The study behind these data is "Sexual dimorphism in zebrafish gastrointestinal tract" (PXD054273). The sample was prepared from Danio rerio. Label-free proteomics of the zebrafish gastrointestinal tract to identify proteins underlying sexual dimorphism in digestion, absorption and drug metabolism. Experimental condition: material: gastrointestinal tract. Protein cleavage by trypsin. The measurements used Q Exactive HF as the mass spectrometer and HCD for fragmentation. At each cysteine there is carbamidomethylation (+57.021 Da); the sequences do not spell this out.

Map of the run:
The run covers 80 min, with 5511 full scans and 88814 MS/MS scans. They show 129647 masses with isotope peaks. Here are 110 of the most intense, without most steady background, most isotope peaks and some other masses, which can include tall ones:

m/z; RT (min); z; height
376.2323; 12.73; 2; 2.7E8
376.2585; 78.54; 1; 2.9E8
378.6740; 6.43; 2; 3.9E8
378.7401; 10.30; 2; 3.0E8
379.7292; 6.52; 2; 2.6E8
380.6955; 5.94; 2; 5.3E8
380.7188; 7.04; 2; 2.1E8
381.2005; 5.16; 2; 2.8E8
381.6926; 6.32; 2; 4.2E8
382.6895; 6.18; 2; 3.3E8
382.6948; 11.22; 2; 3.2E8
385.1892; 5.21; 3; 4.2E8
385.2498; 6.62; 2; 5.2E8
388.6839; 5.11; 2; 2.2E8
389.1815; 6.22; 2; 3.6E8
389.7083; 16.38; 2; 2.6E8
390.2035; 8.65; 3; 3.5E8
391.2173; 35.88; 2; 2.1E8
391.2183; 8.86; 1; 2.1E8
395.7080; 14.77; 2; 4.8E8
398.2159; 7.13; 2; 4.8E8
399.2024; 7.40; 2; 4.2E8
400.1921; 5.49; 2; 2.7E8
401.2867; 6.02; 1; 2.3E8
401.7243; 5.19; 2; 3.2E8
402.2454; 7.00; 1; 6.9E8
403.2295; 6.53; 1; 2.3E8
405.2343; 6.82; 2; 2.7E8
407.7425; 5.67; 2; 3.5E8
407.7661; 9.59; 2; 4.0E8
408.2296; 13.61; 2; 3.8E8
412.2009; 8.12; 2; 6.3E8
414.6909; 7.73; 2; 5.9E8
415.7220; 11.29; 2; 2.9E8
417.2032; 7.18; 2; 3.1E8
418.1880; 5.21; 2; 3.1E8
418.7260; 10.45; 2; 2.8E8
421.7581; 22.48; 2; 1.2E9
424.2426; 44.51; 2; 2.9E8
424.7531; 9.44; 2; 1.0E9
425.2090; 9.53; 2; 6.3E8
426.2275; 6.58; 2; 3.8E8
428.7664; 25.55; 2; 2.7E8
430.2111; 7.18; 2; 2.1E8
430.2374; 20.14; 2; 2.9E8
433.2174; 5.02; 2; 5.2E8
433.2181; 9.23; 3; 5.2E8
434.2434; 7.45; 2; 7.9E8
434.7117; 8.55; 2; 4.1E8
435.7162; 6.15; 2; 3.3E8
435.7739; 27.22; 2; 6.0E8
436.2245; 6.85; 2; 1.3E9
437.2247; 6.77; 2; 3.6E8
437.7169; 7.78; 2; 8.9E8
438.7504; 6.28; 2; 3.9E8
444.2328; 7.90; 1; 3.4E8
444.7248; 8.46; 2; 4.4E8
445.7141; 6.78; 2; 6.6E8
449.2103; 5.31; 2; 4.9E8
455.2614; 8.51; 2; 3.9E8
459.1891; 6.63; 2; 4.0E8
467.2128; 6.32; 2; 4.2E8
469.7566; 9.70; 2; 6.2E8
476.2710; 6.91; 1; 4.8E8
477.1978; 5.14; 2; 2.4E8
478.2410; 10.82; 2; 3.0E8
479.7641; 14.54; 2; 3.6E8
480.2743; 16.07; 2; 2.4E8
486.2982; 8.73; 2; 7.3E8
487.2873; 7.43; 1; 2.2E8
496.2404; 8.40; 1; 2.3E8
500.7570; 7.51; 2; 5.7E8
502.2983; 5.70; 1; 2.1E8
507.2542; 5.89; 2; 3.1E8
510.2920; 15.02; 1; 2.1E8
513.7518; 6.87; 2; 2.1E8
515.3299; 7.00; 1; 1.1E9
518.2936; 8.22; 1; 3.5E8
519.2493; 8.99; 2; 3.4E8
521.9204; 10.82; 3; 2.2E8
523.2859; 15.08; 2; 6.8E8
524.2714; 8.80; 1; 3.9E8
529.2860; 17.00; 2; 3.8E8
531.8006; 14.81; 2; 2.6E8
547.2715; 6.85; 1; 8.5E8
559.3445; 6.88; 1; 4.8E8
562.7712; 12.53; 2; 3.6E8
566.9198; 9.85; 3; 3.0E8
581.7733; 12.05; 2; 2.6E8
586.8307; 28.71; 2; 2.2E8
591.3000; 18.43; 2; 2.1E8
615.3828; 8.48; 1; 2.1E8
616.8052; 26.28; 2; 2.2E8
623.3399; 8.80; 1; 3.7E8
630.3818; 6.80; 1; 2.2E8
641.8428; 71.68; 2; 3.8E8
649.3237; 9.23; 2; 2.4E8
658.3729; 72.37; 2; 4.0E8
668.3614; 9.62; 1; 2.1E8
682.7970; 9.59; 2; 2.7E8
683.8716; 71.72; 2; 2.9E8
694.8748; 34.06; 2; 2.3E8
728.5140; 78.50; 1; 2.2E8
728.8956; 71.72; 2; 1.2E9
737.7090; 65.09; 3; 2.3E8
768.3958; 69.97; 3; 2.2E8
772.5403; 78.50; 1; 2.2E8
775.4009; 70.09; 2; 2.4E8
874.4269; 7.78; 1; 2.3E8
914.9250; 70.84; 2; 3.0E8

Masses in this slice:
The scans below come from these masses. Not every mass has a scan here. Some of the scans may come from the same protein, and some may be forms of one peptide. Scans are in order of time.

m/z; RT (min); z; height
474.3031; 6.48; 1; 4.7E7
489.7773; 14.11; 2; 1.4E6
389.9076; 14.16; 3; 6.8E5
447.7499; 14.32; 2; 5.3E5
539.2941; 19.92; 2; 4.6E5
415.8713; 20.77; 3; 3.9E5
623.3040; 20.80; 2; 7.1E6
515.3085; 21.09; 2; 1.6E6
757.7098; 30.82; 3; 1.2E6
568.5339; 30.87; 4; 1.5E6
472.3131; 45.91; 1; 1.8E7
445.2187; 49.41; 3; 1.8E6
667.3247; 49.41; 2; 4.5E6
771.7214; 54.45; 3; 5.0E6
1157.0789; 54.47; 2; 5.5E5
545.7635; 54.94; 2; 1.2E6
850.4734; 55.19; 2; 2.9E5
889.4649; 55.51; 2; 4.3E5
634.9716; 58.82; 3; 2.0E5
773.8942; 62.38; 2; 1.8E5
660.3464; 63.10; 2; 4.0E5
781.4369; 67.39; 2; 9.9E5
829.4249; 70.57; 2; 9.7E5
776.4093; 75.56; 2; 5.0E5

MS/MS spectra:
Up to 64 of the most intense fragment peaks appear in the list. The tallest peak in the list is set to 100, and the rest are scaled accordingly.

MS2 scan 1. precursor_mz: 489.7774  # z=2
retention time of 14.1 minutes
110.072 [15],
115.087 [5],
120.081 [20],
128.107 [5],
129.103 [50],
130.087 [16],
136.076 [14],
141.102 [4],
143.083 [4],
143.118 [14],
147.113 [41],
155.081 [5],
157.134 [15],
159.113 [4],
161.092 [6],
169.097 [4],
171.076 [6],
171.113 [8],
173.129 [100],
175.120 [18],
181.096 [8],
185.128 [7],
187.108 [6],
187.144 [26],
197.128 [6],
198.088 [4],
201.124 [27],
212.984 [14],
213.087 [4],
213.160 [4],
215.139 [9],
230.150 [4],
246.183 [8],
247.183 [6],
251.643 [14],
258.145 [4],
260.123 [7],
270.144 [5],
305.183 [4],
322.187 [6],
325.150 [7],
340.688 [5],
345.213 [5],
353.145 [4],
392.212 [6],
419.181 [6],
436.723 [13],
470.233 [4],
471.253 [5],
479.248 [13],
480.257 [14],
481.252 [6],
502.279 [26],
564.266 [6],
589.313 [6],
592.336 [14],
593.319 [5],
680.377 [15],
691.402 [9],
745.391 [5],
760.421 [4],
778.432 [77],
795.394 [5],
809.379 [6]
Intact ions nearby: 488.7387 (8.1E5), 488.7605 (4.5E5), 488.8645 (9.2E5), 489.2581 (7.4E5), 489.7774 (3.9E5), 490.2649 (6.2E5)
Best match: TVSVLSSGTK (firm)
From: protein-tyrosine-phosphatase (LOC569071, A0A8M3ANF4)
Matched peaks: {"y1": 147.113, "y3": 305.183, "y4": 392.212, "y5": 479.248, "y6": 592.336, "y7": 691.402, "y8": 778.432, "b2": 201.124, "y1-H2O": 129.103, "y1-NH3": 130.087, "y2-H2O": 230.150, "y8-H2O": 760.421, "b3-H2O": 270.144, "a2": 173.129, "internal-VS-CO": 159.113, "internal-VS-H2O": 169.097, "internal-VS": 187.108, "internal-VL": 213.160}

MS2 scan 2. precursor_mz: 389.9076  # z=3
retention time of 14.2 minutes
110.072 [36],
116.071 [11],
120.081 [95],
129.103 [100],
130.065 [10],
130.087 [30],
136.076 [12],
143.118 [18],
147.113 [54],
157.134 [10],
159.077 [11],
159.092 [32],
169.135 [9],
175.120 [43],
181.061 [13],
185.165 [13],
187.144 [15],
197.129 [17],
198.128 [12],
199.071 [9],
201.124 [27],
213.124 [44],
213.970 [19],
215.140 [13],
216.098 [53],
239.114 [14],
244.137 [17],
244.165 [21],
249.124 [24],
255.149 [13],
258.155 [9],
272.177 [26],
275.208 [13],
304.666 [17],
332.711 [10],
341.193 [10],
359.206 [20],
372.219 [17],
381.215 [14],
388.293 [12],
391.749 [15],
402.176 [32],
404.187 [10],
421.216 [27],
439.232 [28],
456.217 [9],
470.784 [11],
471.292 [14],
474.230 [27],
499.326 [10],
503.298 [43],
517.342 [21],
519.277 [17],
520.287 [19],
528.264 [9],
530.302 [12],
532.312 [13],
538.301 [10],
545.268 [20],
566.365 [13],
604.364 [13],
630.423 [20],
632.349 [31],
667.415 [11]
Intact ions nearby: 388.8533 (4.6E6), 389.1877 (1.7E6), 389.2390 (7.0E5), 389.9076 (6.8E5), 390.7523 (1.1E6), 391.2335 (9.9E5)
Best match: HTVTVLEIKK (firm)
From: Paraoxonase (pon1, Q66JN5)
Matched peaks: {"y1": 147.113, "y2": 275.208, "y3": 388.293, "y4": 517.342, "y5": 630.423, "b2": 239.114, "b4": 439.232, "b5": 538.301, "y1-H2O": 129.103, "y1-NH3": 130.087, "y4-H2O": 499.326, "b4-H2O": 421.216, "b5-H2O": 520.287, "imm H": 110.072}

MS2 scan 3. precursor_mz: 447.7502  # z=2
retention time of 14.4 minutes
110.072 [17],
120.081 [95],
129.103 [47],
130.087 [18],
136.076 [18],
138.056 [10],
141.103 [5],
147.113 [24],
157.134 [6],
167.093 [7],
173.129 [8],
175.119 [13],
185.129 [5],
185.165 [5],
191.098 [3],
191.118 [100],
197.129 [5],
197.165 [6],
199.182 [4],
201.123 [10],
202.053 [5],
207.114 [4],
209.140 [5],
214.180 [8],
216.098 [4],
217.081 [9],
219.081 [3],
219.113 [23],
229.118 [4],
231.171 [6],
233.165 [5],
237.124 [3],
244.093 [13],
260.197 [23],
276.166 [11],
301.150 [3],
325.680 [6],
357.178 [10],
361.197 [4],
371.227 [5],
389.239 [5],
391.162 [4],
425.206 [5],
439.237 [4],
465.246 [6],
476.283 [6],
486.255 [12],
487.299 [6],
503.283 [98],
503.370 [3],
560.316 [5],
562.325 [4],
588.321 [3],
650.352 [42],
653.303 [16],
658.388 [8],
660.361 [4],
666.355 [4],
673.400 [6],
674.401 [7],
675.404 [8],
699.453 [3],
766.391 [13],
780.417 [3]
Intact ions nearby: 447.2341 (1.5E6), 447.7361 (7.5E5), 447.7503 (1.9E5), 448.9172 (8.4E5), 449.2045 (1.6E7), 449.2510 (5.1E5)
Best match: KLLDYDK (good)
From: Cadherin-related family member 5 isoform X1 (cdhr5b, A0A8M6YYJ8)
Matched peaks: {"y1": 147.113, "y3": 425.206, "y5": 653.303, "y6": 766.391, "y1-H2O": 129.103, "y1-NH3": 130.087, "precursor-NH3^2": 439.237, "imm Y": 136.076}

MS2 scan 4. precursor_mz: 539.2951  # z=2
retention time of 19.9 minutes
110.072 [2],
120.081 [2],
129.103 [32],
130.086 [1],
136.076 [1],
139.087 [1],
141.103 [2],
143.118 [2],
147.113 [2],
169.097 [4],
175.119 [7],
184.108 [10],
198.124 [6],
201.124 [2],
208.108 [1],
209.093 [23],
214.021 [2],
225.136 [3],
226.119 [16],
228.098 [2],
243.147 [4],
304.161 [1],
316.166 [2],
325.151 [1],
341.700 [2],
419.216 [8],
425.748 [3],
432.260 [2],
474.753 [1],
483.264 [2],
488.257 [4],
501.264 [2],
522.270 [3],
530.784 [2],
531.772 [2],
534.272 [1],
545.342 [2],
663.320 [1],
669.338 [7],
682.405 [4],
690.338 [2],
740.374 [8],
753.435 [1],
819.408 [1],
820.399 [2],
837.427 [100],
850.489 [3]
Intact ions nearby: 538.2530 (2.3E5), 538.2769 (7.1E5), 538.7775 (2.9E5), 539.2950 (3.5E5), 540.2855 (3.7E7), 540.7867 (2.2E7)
Best match: [Acetyl]-ANPAHISAVR (good)
From: Succinate dehydrogenase assembly factor 3, mitochondrial (sdhaf3, Q5XIY4)
Matched peaks: {"y1": 175.119, "y4": 432.260, "y5": 545.342, "y6": 682.405, "y6^2": 341.700, "y7": 753.435, "y8": 850.489, "y8^2": 425.748, "b2": 228.098, "b3": 325.151, "precursor-NH3^2": 530.784, "imm H": 110.072}
Another precursor seems to contribute: NKPAFFAER [z=2] - b2 243.147, y2 304.161, y4 522.270, y5 669.338, y6 740.374, y7 837.427

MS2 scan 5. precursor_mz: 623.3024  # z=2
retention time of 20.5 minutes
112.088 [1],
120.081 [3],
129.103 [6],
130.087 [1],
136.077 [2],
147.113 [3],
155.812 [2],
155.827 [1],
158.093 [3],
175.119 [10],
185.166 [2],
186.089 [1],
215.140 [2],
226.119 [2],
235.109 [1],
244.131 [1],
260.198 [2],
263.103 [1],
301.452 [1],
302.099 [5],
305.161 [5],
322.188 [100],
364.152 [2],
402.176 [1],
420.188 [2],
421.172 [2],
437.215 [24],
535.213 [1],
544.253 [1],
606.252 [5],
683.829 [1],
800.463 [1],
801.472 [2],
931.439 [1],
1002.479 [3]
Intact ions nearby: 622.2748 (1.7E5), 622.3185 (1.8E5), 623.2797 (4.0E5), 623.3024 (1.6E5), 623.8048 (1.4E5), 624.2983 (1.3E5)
Best match: DKAEYSYELK (good)
From: protein-tyrosine-phosphatase (LOC569071, A0A8M3ANF4)
Matched peaks: {"y1": 147.113, "y2": 260.198, "y7": 931.439, "y8": 1002.479, "b2": 244.131, "y1-H2O": 129.103, "y1-NH3": 130.087, "b2-H2O": 226.119, "b7-H2O^2": 420.188, "imm Y": 136.077}

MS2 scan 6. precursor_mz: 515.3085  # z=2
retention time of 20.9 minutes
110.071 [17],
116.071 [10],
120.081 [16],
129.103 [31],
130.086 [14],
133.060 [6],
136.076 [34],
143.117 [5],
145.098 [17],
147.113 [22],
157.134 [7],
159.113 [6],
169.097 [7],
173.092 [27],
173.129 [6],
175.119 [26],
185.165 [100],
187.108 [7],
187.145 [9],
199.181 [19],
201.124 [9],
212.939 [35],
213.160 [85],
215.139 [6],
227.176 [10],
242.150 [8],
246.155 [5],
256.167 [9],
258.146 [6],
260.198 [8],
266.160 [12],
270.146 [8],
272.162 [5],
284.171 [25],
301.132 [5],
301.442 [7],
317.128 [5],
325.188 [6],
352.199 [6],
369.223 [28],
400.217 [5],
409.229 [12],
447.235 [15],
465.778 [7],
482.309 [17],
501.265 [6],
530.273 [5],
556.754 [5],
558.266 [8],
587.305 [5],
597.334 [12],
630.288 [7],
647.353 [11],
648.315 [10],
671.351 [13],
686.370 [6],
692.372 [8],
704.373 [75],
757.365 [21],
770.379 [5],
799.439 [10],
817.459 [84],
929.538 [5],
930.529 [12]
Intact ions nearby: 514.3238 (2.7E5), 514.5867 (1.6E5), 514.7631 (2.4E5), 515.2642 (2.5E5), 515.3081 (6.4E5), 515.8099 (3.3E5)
Best match: VLIGTVYHK (firm)
From: Paraoxonase (pon1, Q66JN5)
Matched peaks: {"y1": 147.113, "y2": 284.171, "y3": 447.235, "y5": 647.353, "y6": 704.373, "y7": 817.459, "y7^2": 409.229, "y8^2": 465.778, "b2": 213.160, "y1-H2O": 129.103, "y1-NH3": 130.086, "y2-H2O": 266.160, "y6-H2O": 686.370, "y7-H2O": 799.439, "a2": 185.165, "internal-TV-CO": 173.129, "internal-LI-CO": 199.181, "internal-TV": 201.124, "internal-LI": 227.176, "internal-GTV": 258.146, "internal-YH": 301.132, "imm H": 110.071, "imm Y": 136.076}
Another precursor seems to contribute: TAVCDIPPR [z=2] - b2 173.092, y1 175.119, b3 272.162, y3 369.223, y4 482.309, y5 597.334, y6 757.365

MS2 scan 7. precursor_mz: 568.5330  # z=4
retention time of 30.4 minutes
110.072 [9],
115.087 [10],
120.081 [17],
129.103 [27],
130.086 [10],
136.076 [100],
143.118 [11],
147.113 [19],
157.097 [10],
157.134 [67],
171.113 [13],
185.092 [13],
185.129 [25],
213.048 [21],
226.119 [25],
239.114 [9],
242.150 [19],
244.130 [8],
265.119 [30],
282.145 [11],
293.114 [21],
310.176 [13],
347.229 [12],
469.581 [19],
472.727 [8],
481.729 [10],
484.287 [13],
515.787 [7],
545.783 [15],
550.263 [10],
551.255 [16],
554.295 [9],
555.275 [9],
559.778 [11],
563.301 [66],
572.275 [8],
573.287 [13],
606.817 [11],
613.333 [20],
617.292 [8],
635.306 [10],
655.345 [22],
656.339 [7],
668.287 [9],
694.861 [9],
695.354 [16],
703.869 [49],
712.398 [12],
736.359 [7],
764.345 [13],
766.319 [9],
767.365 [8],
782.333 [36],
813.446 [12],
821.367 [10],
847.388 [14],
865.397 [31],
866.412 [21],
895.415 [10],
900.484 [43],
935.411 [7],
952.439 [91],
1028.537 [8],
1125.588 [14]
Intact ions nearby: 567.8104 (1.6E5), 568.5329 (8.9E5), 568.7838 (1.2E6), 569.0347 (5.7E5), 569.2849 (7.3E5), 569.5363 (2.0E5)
Best match: YEDKVETPPSPQSTVEHTVK (firm)
From: protein-tyrosine-phosphatase (LOC569071, A0A8M3ANF4)
Matched peaks: {"y1": 147.113, "y3": 347.229, "y4": 484.287, "y5": 613.333, "y6": 712.398, "y7": 813.446, "y8": 900.484, "y9": 1028.537, "y10": 1125.588, "y10^2": 563.301, "y11^2": 606.817, "y12^2": 655.345, "y13^2": 703.869, "y13^3": 469.581, "b2": 293.114, "b5": 635.306, "b6": 764.345, "b7": 865.397, "b8^2": 481.729, "y1-H2O": 129.103, "y1-NH3": 130.086, "y10-H2O^2": 554.295, "y13-H2O^2": 694.861, "y13-NH3^2": 695.354, "b5-H2O": 617.292, "b7-H2O": 847.388, "b8-H2O^2": 472.727, "a2": 265.119, "internal-PS-CO": 157.097, "internal-PS": 185.092, "internal-PQ": 226.119, "internal-HT": 239.114, "internal-DK": 244.130, "internal-PPS": 282.145, "imm H": 110.072, "imm Y": 136.076}

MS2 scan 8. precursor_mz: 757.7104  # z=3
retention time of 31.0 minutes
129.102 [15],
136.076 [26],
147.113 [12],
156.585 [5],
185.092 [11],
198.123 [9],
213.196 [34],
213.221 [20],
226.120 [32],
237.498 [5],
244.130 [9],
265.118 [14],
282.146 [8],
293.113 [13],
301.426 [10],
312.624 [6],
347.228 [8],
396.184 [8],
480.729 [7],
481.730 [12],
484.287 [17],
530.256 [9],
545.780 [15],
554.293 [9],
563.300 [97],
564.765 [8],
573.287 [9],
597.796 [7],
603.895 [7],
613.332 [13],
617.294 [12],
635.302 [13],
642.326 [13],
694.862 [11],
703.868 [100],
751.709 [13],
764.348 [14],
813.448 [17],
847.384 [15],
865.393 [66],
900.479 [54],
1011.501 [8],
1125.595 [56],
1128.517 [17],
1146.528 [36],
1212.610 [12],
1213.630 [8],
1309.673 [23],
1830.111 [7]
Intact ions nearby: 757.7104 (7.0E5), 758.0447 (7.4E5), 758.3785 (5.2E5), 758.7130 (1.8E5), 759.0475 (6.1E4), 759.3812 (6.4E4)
The same neutral mass as scan 7, in a different charge state. Shared peaks include that scan's y3, y4, y5, y7, y8, y10, y10^2 and y13^2.
Best match: YEDKVETPPSPQSTVEHTVK (firm)
From: protein-tyrosine-phosphatase (LOC569071, A0A8M3ANF4)
Matched peaks: {"y1": 147.113, "y3": 347.228, "y4": 484.287, "y5": 613.332, "y7": 813.448, "y8": 900.479, "y10": 1125.595, "y10^2": 563.300, "y11": 1212.610, "y12": 1309.673, "y13^2": 703.868, "b2": 293.113, "b5": 635.302, "b6": 764.348, "b7": 865.393, "b8^2": 481.730, "b9^2": 530.256, "b10": 1146.528, "y1-H2O": 129.102, "y9-NH3": 1011.501, "y10-H2O^2": 554.293, "y13-H2O^2": 694.862, "b5-H2O": 617.294, "b7-H2O": 847.384, "b10-H2O": 1128.517, "b10-H2O^2": 564.765, "a2": 265.118, "precursor-H2O^3": 751.709, "internal-PS": 185.092, "internal-PQ-CO": 198.123, "internal-PQ": 226.120, "internal-DK": 244.130, "internal-PPS": 282.146, "imm Y": 136.076}

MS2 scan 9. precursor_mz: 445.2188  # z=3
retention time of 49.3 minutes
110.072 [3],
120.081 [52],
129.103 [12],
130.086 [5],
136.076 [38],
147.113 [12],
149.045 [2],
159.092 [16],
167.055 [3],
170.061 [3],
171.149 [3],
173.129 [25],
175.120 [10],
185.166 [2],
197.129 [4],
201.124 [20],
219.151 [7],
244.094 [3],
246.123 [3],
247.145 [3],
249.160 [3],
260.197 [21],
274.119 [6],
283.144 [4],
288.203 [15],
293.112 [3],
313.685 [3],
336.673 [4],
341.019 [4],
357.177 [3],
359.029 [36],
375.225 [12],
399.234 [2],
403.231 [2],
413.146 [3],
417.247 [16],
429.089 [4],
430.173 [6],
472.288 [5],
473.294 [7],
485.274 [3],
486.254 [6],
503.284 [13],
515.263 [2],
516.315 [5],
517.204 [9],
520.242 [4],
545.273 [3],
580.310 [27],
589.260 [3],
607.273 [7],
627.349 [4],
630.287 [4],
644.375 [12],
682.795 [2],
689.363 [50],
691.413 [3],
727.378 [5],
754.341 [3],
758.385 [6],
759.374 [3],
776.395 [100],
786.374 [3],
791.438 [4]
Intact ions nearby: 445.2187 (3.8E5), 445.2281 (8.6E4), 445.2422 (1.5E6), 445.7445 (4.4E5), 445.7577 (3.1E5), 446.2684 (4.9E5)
Best match: DKAEYFYELR (firm)
From: protein-tyrosine-phosphatase (LOC569071, A0A8M3ANF4)
Matched peaks: {"y1": 175.120, "y2": 288.203, "y3": 417.247, "y4": 580.310, "y5": 727.378, "b5": 607.273, "b6": 754.341, "y3-H2O": 399.234, "b5-H2O": 589.260, "imm F": 120.081, "imm Y": 136.076}

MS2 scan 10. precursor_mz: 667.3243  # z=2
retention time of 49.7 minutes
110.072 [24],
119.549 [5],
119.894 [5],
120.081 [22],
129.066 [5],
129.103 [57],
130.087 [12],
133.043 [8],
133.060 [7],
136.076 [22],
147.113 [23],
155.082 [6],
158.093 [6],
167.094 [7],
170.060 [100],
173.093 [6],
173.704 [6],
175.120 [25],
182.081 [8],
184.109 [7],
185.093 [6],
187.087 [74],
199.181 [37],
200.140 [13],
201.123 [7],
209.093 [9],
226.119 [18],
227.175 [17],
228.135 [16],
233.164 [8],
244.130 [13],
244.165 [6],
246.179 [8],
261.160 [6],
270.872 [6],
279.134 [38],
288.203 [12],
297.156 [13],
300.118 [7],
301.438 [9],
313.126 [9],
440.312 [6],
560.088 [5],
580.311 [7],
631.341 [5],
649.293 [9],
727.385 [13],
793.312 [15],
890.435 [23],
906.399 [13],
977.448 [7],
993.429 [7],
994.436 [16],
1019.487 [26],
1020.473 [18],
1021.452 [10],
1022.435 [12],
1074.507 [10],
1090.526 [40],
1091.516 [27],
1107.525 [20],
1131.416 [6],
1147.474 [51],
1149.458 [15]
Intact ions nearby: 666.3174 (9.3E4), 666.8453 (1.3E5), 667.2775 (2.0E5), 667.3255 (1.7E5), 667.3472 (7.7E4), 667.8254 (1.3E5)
Same neutral mass as scan 9, at another charge and at about the same time. The peaks in common include that scan's y1, y2, y4 and y5.
Best match: DKAEYFYELR (firm)
From: protein-tyrosine-phosphatase (LOC569071, A0A8M3ANF4)
Matched peaks: {"y1": 175.120, "y2": 288.203, "y4": 580.311, "y5": 727.385, "y6": 890.435, "y7": 1019.487, "y8": 1090.526, "b2": 244.130, "y1-NH3": 158.093, "b2-H2O": 226.119, "b3-H2O": 297.156, "imm F": 120.081, "imm Y": 136.076}

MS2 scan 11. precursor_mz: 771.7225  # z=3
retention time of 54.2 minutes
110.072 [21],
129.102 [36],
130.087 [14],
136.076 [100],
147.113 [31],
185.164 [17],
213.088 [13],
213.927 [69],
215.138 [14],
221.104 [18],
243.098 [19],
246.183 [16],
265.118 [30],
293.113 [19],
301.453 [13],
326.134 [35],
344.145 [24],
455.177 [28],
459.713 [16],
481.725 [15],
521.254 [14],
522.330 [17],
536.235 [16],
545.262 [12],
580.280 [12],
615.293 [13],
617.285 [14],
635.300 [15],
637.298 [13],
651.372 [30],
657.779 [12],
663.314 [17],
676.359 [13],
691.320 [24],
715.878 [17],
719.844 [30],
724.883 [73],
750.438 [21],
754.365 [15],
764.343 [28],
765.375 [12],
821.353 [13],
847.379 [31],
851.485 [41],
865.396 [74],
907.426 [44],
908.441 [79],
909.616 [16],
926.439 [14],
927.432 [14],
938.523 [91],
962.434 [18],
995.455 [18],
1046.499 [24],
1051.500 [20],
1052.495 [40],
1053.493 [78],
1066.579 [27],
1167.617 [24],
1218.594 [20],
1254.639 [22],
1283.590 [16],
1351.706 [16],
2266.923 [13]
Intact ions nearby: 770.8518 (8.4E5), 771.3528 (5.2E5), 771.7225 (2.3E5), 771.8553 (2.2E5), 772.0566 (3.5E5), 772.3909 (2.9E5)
Best match: YEDKVETPPSTQSTVEYLVK (firm)
From: protein-tyrosine-phosphatase (LOC569071, A0A8M3ANF4)
Matched peaks: {"y1": 147.113, "y2": 246.183, "y4": 522.330, "y5": 651.372, "y6": 750.438, "y7": 851.485, "y8": 938.523, "y9": 1066.579, "y10": 1167.617, "y11": 1254.639, "y12": 1351.706, "y12^2": 676.359, "y13^2": 724.883, "b2": 293.113, "b4": 536.235, "b5": 635.300, "b6": 764.343, "b7": 865.396, "b8": 962.434, "b8^2": 481.725, "y1-H2O": 129.102, "y1-NH3": 130.087, "y13-H2O^2": 715.878, "b5-H2O": 617.285, "b7-H2O": 847.379, "b9-H2O^2": 521.254, "b11-H2O^2": 615.293, "a2": 265.118, "imm Y": 136.076}

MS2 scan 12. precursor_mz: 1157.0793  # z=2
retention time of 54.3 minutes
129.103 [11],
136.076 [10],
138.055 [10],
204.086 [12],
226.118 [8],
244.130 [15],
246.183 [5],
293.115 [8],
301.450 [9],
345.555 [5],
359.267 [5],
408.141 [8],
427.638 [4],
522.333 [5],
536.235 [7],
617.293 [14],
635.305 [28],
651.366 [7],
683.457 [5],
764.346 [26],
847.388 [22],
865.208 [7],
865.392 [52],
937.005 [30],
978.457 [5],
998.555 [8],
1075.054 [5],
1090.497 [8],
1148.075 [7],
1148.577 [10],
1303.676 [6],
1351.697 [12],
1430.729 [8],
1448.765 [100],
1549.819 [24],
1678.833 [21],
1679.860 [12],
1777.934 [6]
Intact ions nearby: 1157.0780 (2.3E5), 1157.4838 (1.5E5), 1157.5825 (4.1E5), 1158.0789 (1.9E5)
The same neutral mass as scan 11, at another charge and at about the same time. Recurring here: that scan's b4, b5, b6, b7, y2, y4, y5 and y12.
Best match: YEDKVETPPSTQSTVEYLVK (firm)
From: protein-tyrosine-phosphatase (LOC569071, A0A8M3ANF4)
Matched peaks: {"y2": 246.183, "y3": 359.267, "y4": 522.333, "y5": 651.366, "y12": 1351.697, "y13": 1448.765, "y14": 1549.819, "y15": 1678.833, "y16": 1777.934, "b2": 293.115, "b3": 408.141, "b4": 536.235, "b5": 635.305, "b6": 764.346, "b7": 865.392, "y1-H2O": 129.103, "y13-H2O": 1430.729, "b5-H2O": 617.293, "b7-H2O": 847.388, "precursor-H2O^2": 1148.075, "precursor-NH3^2": 1148.577, "internal-DK": 244.130, "imm Y": 136.076}

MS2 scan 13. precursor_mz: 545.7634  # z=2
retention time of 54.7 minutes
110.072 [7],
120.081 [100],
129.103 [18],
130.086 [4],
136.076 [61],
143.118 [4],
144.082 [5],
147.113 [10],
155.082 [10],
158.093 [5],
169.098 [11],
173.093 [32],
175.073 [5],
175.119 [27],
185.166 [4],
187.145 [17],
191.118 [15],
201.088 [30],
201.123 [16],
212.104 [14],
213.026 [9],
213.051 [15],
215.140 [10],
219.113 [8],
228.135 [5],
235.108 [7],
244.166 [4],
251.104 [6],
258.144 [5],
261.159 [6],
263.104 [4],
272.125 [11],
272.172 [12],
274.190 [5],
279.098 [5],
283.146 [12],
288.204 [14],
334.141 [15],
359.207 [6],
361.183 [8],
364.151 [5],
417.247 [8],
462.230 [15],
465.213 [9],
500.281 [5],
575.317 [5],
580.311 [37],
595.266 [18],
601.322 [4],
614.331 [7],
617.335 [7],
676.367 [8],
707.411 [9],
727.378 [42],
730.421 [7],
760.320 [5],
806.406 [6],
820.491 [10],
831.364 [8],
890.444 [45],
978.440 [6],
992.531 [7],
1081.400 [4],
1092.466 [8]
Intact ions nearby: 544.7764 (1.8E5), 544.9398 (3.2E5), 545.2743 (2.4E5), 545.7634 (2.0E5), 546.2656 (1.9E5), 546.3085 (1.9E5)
Relative to scan 10, the neutral mass is about 243.12 Da lighter. The peaks in common include scan 10's y1, y2, y4, y5 and y6.
Best match: AEYFYELR (firm)
From: protein-tyrosine-phosphatase (LOC569071, A0A8M3ANF4)
Matched peaks: {"y1": 175.119, "y2": 288.204, "y3": 417.247, "y4": 580.311, "y5": 727.378, "y6": 890.444, "b2": 201.088, "b3": 364.151, "y1-NH3": 158.093, "a2": 173.093, "imm F": 120.081, "imm Y": 136.076}

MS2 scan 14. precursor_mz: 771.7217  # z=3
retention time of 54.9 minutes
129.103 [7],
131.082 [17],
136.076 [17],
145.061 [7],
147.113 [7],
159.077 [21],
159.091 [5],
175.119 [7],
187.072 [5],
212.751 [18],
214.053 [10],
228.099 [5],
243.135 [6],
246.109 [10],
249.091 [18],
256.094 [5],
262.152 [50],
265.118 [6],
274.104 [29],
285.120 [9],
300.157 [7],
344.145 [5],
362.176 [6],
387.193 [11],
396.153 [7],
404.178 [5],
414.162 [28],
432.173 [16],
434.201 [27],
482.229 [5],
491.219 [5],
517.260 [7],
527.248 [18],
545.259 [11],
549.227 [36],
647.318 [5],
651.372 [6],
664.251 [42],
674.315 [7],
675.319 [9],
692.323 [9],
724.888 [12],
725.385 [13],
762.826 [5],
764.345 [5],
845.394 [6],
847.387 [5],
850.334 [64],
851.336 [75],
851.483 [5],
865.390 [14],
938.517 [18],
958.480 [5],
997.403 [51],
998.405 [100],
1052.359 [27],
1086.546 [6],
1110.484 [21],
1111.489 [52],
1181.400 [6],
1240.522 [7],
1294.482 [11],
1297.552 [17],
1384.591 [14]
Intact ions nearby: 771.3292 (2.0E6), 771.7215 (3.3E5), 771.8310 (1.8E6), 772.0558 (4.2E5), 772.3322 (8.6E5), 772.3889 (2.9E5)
The same neutral mass as scan 12, at another charge. Recurring here: scan 12's b6, b7 and y5.
Best match: YEDKVETPPSTQSTVEYLVK (good)
From: protein-tyrosine-phosphatase (LOC569071, A0A8M3ANF4)
Matched peaks: {"y1": 147.113, "y5": 651.372, "y7": 851.483, "y8": 938.517, "y13^2": 724.888, "b6": 764.345, "b7": 865.390, "y1-H2O": 129.103, "b7-H2O": 847.387, "a2": 265.118, "imm Y": 136.076, "y13^2 M+1": 725.385}
Another precursor seems to contribute: SASGELFWDDGDSR [z=2] - b2 159.077, y1 175.119, b3 246.109, y2 262.152, b5 432.173, y4 434.201, b6 545.259, y5 549.227, y6 664.251, b7 692.323, y7 850.334, y8 997.403, y9 1110.484

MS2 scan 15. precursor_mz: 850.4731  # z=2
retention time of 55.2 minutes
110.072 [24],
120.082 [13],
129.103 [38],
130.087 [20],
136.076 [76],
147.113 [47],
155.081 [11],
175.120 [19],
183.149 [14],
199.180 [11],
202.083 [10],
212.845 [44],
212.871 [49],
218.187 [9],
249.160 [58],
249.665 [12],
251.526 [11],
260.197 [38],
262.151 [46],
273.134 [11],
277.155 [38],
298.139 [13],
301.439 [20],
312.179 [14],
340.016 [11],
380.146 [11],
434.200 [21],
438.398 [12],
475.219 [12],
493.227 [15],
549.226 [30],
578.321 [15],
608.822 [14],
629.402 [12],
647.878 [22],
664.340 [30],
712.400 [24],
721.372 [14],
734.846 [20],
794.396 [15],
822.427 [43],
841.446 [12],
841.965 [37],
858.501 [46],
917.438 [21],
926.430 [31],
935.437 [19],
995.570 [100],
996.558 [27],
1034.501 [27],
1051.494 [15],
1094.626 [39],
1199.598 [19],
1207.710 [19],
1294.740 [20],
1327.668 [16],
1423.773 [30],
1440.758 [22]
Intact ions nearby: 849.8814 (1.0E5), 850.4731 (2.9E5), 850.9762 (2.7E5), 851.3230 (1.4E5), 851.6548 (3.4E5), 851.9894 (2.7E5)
Best match: YLESLVHTQQQLIK (firm)
From: Sorting nexin-2 (snx2, Q32LT0)
Matched peaks: {"y1": 147.113, "y2": 260.197, "y5": 629.402, "y7": 858.501, "y8": 995.570, "y9": 1094.626, "y10": 1207.710, "y11": 1294.740, "y11^2": 647.878, "y12": 1423.773, "y12^2": 712.400, "b2": 277.155, "b4": 493.227, "b10": 1199.598, "b11": 1327.668, "b11^2": 664.340, "b12": 1440.758, "y1-H2O": 129.103, "y1-NH3": 130.087, "b4-H2O": 475.219, "a2": 249.160, "precursor-NH3^2": 841.965, "imm H": 110.072, "imm Y": 136.076}

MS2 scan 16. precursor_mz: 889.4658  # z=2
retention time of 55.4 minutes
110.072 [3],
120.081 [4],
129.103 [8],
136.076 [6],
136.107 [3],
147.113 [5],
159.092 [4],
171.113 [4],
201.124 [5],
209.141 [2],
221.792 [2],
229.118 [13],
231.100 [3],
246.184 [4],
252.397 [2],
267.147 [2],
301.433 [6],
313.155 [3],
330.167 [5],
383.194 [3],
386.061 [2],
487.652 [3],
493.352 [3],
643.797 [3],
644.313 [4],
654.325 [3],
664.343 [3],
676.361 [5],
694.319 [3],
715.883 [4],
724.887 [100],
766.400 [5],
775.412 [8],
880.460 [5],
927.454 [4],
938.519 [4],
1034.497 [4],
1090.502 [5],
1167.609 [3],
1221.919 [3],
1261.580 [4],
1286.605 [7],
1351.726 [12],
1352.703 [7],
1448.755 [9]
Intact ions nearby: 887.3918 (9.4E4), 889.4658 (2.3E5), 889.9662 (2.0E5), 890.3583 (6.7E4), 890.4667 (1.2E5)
Relative to scan 14, this peptide measures about 535.23 Da lighter. Recurring here: scan 14's y1, y8 and y13^2. Moved by the same mass: scan 14's b6 to 229.118 (b2 here), b7 to 330.167 (b3 here).
Best match: VETPPSTQSTVEYLVK (firm)
From: protein-tyrosine-phosphatase (LOC569071, A0A8M3ANF4)
Matched peaks: {"y1": 147.113, "y2": 246.184, "y8": 938.519, "y10": 1167.609, "y12": 1351.726, "y12^2": 676.361, "y13": 1448.755, "y13^2": 724.887, "y14^2": 775.412, "b2": 229.118, "b3": 330.167, "b9": 927.454, "y1-H2O": 129.103, "y13-H2O^2": 715.883, "y14-H2O^2": 766.400, "a2": 201.124, "precursor-H2O^2": 880.460, "internal-ET": 231.100, "internal-TPPS": 383.194, "imm Y": 136.076}

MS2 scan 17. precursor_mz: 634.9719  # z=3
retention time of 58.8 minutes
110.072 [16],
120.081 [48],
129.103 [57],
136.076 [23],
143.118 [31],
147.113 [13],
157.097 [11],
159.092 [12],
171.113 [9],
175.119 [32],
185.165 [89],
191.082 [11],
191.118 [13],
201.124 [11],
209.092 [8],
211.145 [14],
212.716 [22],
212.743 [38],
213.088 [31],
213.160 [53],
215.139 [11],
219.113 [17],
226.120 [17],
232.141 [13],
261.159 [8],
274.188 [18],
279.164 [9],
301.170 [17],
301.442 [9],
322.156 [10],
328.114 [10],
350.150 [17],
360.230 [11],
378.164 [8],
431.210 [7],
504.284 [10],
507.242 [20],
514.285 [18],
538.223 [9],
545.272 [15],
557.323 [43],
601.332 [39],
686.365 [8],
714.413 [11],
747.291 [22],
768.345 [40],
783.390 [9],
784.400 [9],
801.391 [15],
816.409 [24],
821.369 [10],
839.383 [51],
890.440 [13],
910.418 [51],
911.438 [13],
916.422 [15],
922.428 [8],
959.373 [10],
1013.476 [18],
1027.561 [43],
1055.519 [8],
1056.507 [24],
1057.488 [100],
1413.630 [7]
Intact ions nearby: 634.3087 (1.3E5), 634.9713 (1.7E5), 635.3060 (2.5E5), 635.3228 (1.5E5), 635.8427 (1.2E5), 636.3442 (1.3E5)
Best match: GVVPHDIGDPDDEPWVR (firm)
From: Non-lysosomal glucosylceramidase (gba2, E7F5W0)
Matched peaks: {"y1": 175.119, "y2": 274.188, "y4": 557.323, "y4^2": 279.164, "y5": 686.365, "y6": 801.391, "y7": 916.422, "y8": 1013.476, "y8^2": 507.242, "y12": 1413.630, "b2": 157.097, "b9": 890.440, "y6-H2O": 783.390, "a2": 129.103, "internal-DPD": 328.114, "internal-PHD": 350.150, "imm H": 110.072, "imm W": 159.092}

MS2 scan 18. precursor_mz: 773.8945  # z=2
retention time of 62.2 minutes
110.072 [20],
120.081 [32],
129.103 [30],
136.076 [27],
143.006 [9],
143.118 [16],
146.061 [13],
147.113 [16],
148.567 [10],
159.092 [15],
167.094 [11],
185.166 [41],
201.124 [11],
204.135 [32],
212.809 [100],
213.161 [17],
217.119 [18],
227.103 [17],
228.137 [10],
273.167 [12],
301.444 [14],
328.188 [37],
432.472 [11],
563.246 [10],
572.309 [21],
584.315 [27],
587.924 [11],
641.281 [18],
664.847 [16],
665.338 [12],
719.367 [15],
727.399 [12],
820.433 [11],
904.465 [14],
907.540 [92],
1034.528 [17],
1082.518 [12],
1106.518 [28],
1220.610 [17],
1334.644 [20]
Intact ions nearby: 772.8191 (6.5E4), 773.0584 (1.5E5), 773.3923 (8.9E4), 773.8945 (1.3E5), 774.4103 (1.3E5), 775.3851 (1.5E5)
Best match: VLDLSDNAFGPDGVK (firm)
From: Ran GTPase-activating protein 1 (rangap1a, Q08BV5)
Matched peaks: {"y1": 147.113, "y6": 572.309, "y7": 719.367, "y9": 904.465, "y11": 1106.518, "y13": 1334.644, "b2": 213.161, "b3": 328.188, "y1-H2O": 129.103, "a2": 185.166, "imm F": 120.081}

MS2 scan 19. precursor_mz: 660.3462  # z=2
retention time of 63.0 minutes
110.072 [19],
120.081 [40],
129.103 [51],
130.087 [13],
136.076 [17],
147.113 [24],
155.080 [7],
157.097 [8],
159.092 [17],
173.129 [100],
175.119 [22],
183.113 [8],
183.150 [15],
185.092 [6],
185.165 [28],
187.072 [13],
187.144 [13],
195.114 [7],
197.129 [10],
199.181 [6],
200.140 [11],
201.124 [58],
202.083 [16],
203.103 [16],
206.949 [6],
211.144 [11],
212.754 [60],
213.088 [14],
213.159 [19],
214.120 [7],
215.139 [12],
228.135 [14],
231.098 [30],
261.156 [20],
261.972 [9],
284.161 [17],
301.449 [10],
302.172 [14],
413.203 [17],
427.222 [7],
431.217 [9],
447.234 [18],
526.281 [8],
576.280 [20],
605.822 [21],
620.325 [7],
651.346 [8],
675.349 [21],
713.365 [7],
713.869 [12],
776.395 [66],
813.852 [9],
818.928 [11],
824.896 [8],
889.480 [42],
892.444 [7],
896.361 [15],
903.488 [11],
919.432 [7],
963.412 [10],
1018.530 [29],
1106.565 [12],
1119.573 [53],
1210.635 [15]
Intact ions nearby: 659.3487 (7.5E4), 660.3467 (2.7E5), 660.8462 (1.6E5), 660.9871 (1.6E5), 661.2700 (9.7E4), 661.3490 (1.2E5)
Best match: SLTELTVEWNK (firm)
From: protein-tyrosine-phosphatase (LOC569071, A0A8M3ANF4)
Matched peaks: {"y1": 147.113, "y2": 261.156, "y3": 447.234, "y4": 576.280, "y5": 675.349, "y6": 776.395, "y7": 889.480, "y8": 1018.530, "y9": 1119.573, "b2": 201.124, "b3": 302.172, "b4": 431.217, "y1-H2O": 129.103, "y1-NH3": 130.087, "b2-H2O": 183.113, "b3-H2O": 284.161, "b4-H2O": 413.203, "a2": 173.129, "precursor-H2O^2": 651.346, "internal-LT-CO": 187.144, "internal-LT-H2O": 197.129, "internal-TE-CO": 203.103, "internal-TE-H2O": 213.088, "internal-LT": 215.139, "internal-TE": 231.098, "imm W": 159.092}

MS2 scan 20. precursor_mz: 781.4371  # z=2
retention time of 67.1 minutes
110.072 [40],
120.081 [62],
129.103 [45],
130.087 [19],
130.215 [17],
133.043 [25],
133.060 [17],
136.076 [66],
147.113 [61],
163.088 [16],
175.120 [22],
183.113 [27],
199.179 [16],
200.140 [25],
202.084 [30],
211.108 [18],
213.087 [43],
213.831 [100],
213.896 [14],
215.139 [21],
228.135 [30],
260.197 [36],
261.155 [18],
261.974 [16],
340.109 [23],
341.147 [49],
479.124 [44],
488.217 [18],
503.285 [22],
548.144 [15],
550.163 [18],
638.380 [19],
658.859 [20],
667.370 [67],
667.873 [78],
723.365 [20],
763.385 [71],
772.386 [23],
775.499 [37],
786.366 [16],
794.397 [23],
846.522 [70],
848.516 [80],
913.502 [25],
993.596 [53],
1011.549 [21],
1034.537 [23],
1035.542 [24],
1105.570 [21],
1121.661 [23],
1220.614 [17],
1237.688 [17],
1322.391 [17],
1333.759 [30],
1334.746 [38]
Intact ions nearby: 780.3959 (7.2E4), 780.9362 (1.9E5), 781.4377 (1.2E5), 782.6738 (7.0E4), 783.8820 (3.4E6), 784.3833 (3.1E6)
Best match: LNPDQFATTTVILK picked at isotope +1 (firm)
From: Cadherin-related family member 5 isoform X1 (cdhr5b, A0A8M6YYJ8)
Matched peaks: {"y1": 147.113, "y2": 260.197, "y7": 775.499, "y8": 846.522, "y9": 993.596, "y10": 1121.661, "y12": 1333.759, "y12^2": 667.370, "b2": 228.135, "b7": 786.366, "y1-H2O": 129.103, "y1-NH3": 130.087, "y12-NH3^2": 658.859, "b2-NH3": 211.108, "a2": 200.140, "internal-PDQ": 341.147, "internal-PDQF": 488.217, "imm F": 120.081, "y12^2 M+1": 667.873}

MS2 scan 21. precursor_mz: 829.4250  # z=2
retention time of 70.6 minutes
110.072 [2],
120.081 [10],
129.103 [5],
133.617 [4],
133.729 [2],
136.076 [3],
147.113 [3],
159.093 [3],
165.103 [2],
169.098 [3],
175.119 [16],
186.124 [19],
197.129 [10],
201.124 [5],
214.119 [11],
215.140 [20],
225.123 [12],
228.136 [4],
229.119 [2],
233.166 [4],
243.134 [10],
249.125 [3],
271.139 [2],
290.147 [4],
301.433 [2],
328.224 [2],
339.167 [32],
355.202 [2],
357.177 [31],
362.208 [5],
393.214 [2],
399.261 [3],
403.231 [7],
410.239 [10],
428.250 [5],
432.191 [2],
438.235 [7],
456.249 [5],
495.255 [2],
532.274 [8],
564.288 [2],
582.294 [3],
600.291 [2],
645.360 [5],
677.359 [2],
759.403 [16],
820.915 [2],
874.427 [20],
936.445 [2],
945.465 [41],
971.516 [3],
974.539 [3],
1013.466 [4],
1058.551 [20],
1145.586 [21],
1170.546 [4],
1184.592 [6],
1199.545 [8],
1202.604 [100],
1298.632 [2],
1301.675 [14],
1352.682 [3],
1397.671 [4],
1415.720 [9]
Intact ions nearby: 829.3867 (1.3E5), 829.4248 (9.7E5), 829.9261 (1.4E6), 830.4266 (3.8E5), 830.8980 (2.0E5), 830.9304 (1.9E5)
Best match: EINVGSLADNIELDR (firm)
From: Paraoxonase (pon1, Q66JN5)
Matched peaks: {"y1": 175.119, "y2": 290.147, "y3": 403.231, "y4": 532.274, "y5": 645.360, "y6": 759.403, "y7": 874.427, "y8": 945.465, "y9": 1058.551, "y10": 1145.586, "y11": 1202.604, "y12": 1301.675, "y13": 1415.720, "b2": 243.134, "b3": 357.177, "b4": 456.249, "y10-H2O^2": 564.288, "y11-H2O": 1184.592, "b2-H2O": 225.123, "b3-H2O": 339.167, "b4-H2O": 438.235, "b5-H2O": 495.255, "b6-H2O": 582.294, "a2": 215.140, "a4": 428.250, "precursor-NH3^2": 820.915, "internal-NV-CO": 186.124, "internal-SL": 201.124, "internal-NV": 214.119, "internal-IN": 228.136, "internal-LD": 229.119, "internal-NVG": 271.139}

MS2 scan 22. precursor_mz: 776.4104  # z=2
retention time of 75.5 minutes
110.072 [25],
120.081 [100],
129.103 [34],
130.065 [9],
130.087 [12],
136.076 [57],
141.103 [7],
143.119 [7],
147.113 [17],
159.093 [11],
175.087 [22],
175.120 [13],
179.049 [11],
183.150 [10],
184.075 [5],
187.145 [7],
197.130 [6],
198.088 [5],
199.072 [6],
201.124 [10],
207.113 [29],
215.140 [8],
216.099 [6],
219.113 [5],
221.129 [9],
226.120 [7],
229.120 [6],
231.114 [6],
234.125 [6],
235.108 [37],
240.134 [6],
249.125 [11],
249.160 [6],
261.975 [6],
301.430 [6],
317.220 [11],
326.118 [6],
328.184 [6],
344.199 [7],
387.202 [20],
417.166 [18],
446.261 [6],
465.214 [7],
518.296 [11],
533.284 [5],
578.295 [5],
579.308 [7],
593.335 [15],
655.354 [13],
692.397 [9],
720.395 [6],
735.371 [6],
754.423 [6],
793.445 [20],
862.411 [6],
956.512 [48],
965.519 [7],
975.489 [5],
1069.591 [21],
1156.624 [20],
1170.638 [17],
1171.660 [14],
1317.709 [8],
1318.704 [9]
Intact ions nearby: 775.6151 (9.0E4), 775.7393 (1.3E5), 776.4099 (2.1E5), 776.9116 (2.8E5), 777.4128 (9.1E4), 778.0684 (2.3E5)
Best match: YAFTLYTVFEGLK (firm)
From: protein-tyrosine-phosphatase (LOC569071, A0A8M3ANF4)
Matched peaks: {"y1": 147.113, "y3": 317.220, "y4": 446.261, "y5": 593.335, "y6": 692.397, "y7": 793.445, "y8": 956.512, "y9": 1069.591, "y10": 1170.638, "y11": 1317.709, "b2": 235.108, "y1-H2O": 129.103, "y1-NH3": 130.087, "b4-H2O": 465.214, "b5-H2O": 578.295, "a2": 207.113, "internal-TL-CO": 187.145, "internal-TL-H2O": 197.130, "internal-TV": 201.124, "internal-TL": 215.140, "internal-AF": 219.113, "internal-FT-CO": 221.129, "internal-FT-H2O": 231.114, "internal-FT": 249.125, "imm F": 120.081, "imm Y": 136.076, "y11 M+1": 1318.704}

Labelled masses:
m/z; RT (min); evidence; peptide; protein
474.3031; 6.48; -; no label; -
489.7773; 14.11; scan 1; TVSVLSSGTK; protein-tyrosine-phosphatase (A0A8M3ANF4)
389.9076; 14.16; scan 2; HTVTVLEIKK; pon1
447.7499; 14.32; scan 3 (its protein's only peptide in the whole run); KLLDYDK; cdhr5b (rests on one peptide)
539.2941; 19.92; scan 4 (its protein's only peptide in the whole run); [Acetyl]-ANPAHISAVR; sdhaf3 (rests on one peptide)
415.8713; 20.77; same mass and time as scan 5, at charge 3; DKAEYSYELK; protein-tyrosine-phosphatase (A0A8M3ANF4)
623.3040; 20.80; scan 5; DKAEYSYELK; protein-tyrosine-phosphatase (A0A8M3ANF4)
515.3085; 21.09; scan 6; VLIGTVYHK; pon1
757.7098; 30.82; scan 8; YEDKVETPPSPQSTVEHTVK; protein-tyrosine-phosphatase (A0A8M3ANF4)
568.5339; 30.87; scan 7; YEDKVETPPSPQSTVEHTVK; protein-tyrosine-phosphatase (A0A8M3ANF4)
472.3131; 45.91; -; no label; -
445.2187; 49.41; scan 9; DKAEYFYELR; protein-tyrosine-phosphatase (A0A8M3ANF4)
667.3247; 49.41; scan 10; DKAEYFYELR; protein-tyrosine-phosphatase (A0A8M3ANF4)
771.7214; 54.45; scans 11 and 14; YEDKVETPPSTQSTVEYLVK; protein-tyrosine-phosphatase (A0A8M3ANF4)
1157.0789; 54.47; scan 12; YEDKVETPPSTQSTVEYLVK; protein-tyrosine-phosphatase (A0A8M3ANF4)
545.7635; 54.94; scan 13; AEYFYELR; protein-tyrosine-phosphatase (A0A8M3ANF4)
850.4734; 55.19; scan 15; YLESLVHTQQQLIK; snx2
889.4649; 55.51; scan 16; VETPPSTQSTVEYLVK; protein-tyrosine-phosphatase (A0A8M3ANF4)
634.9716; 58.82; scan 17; GVVPHDIGDPDDEPWVR; gba2
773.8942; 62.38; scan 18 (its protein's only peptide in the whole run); VLDLSDNAFGPDGVK; rangap1a (rests on one peptide)
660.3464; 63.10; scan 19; SLTELTVEWNK; protein-tyrosine-phosphatase (A0A8M3ANF4)
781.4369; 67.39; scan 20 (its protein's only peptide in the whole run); LNPDQFATTTVILK picked at isotope +1; cdhr5b (rests on one peptide)
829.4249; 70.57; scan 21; EINVGSLADNIELDR; pon1
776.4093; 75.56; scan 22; YAFTLYTVFEGLK; protein-tyrosine-phosphatase (A0A8M3ANF4)

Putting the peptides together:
- Scans 1, 5, 7, 8, 9, 10, 11, 12, 13, 14, 16, 19 and 22: 9 peptides of protein-tyrosine-phosphatase (LOC569071, A0A8M3ANF4). These scans cover residues 75-84, 132-161, 216-245, 253-265 and 461-471 of its 1061 residues.
- Scans 2, 6 and 21: 3 peptides of Paraoxonase (pon1, Q66JN5). These scans cover residues 243-252, 261-275 and 341-349 of its 356 residues.
- Scans 3 and 20: 2 peptides of Cadherin-related family member 5 isoform X1 (cdhr5b, A0A8M6YYJ8). These scans cover residues 186-192 and 332-345 of its 722 residues.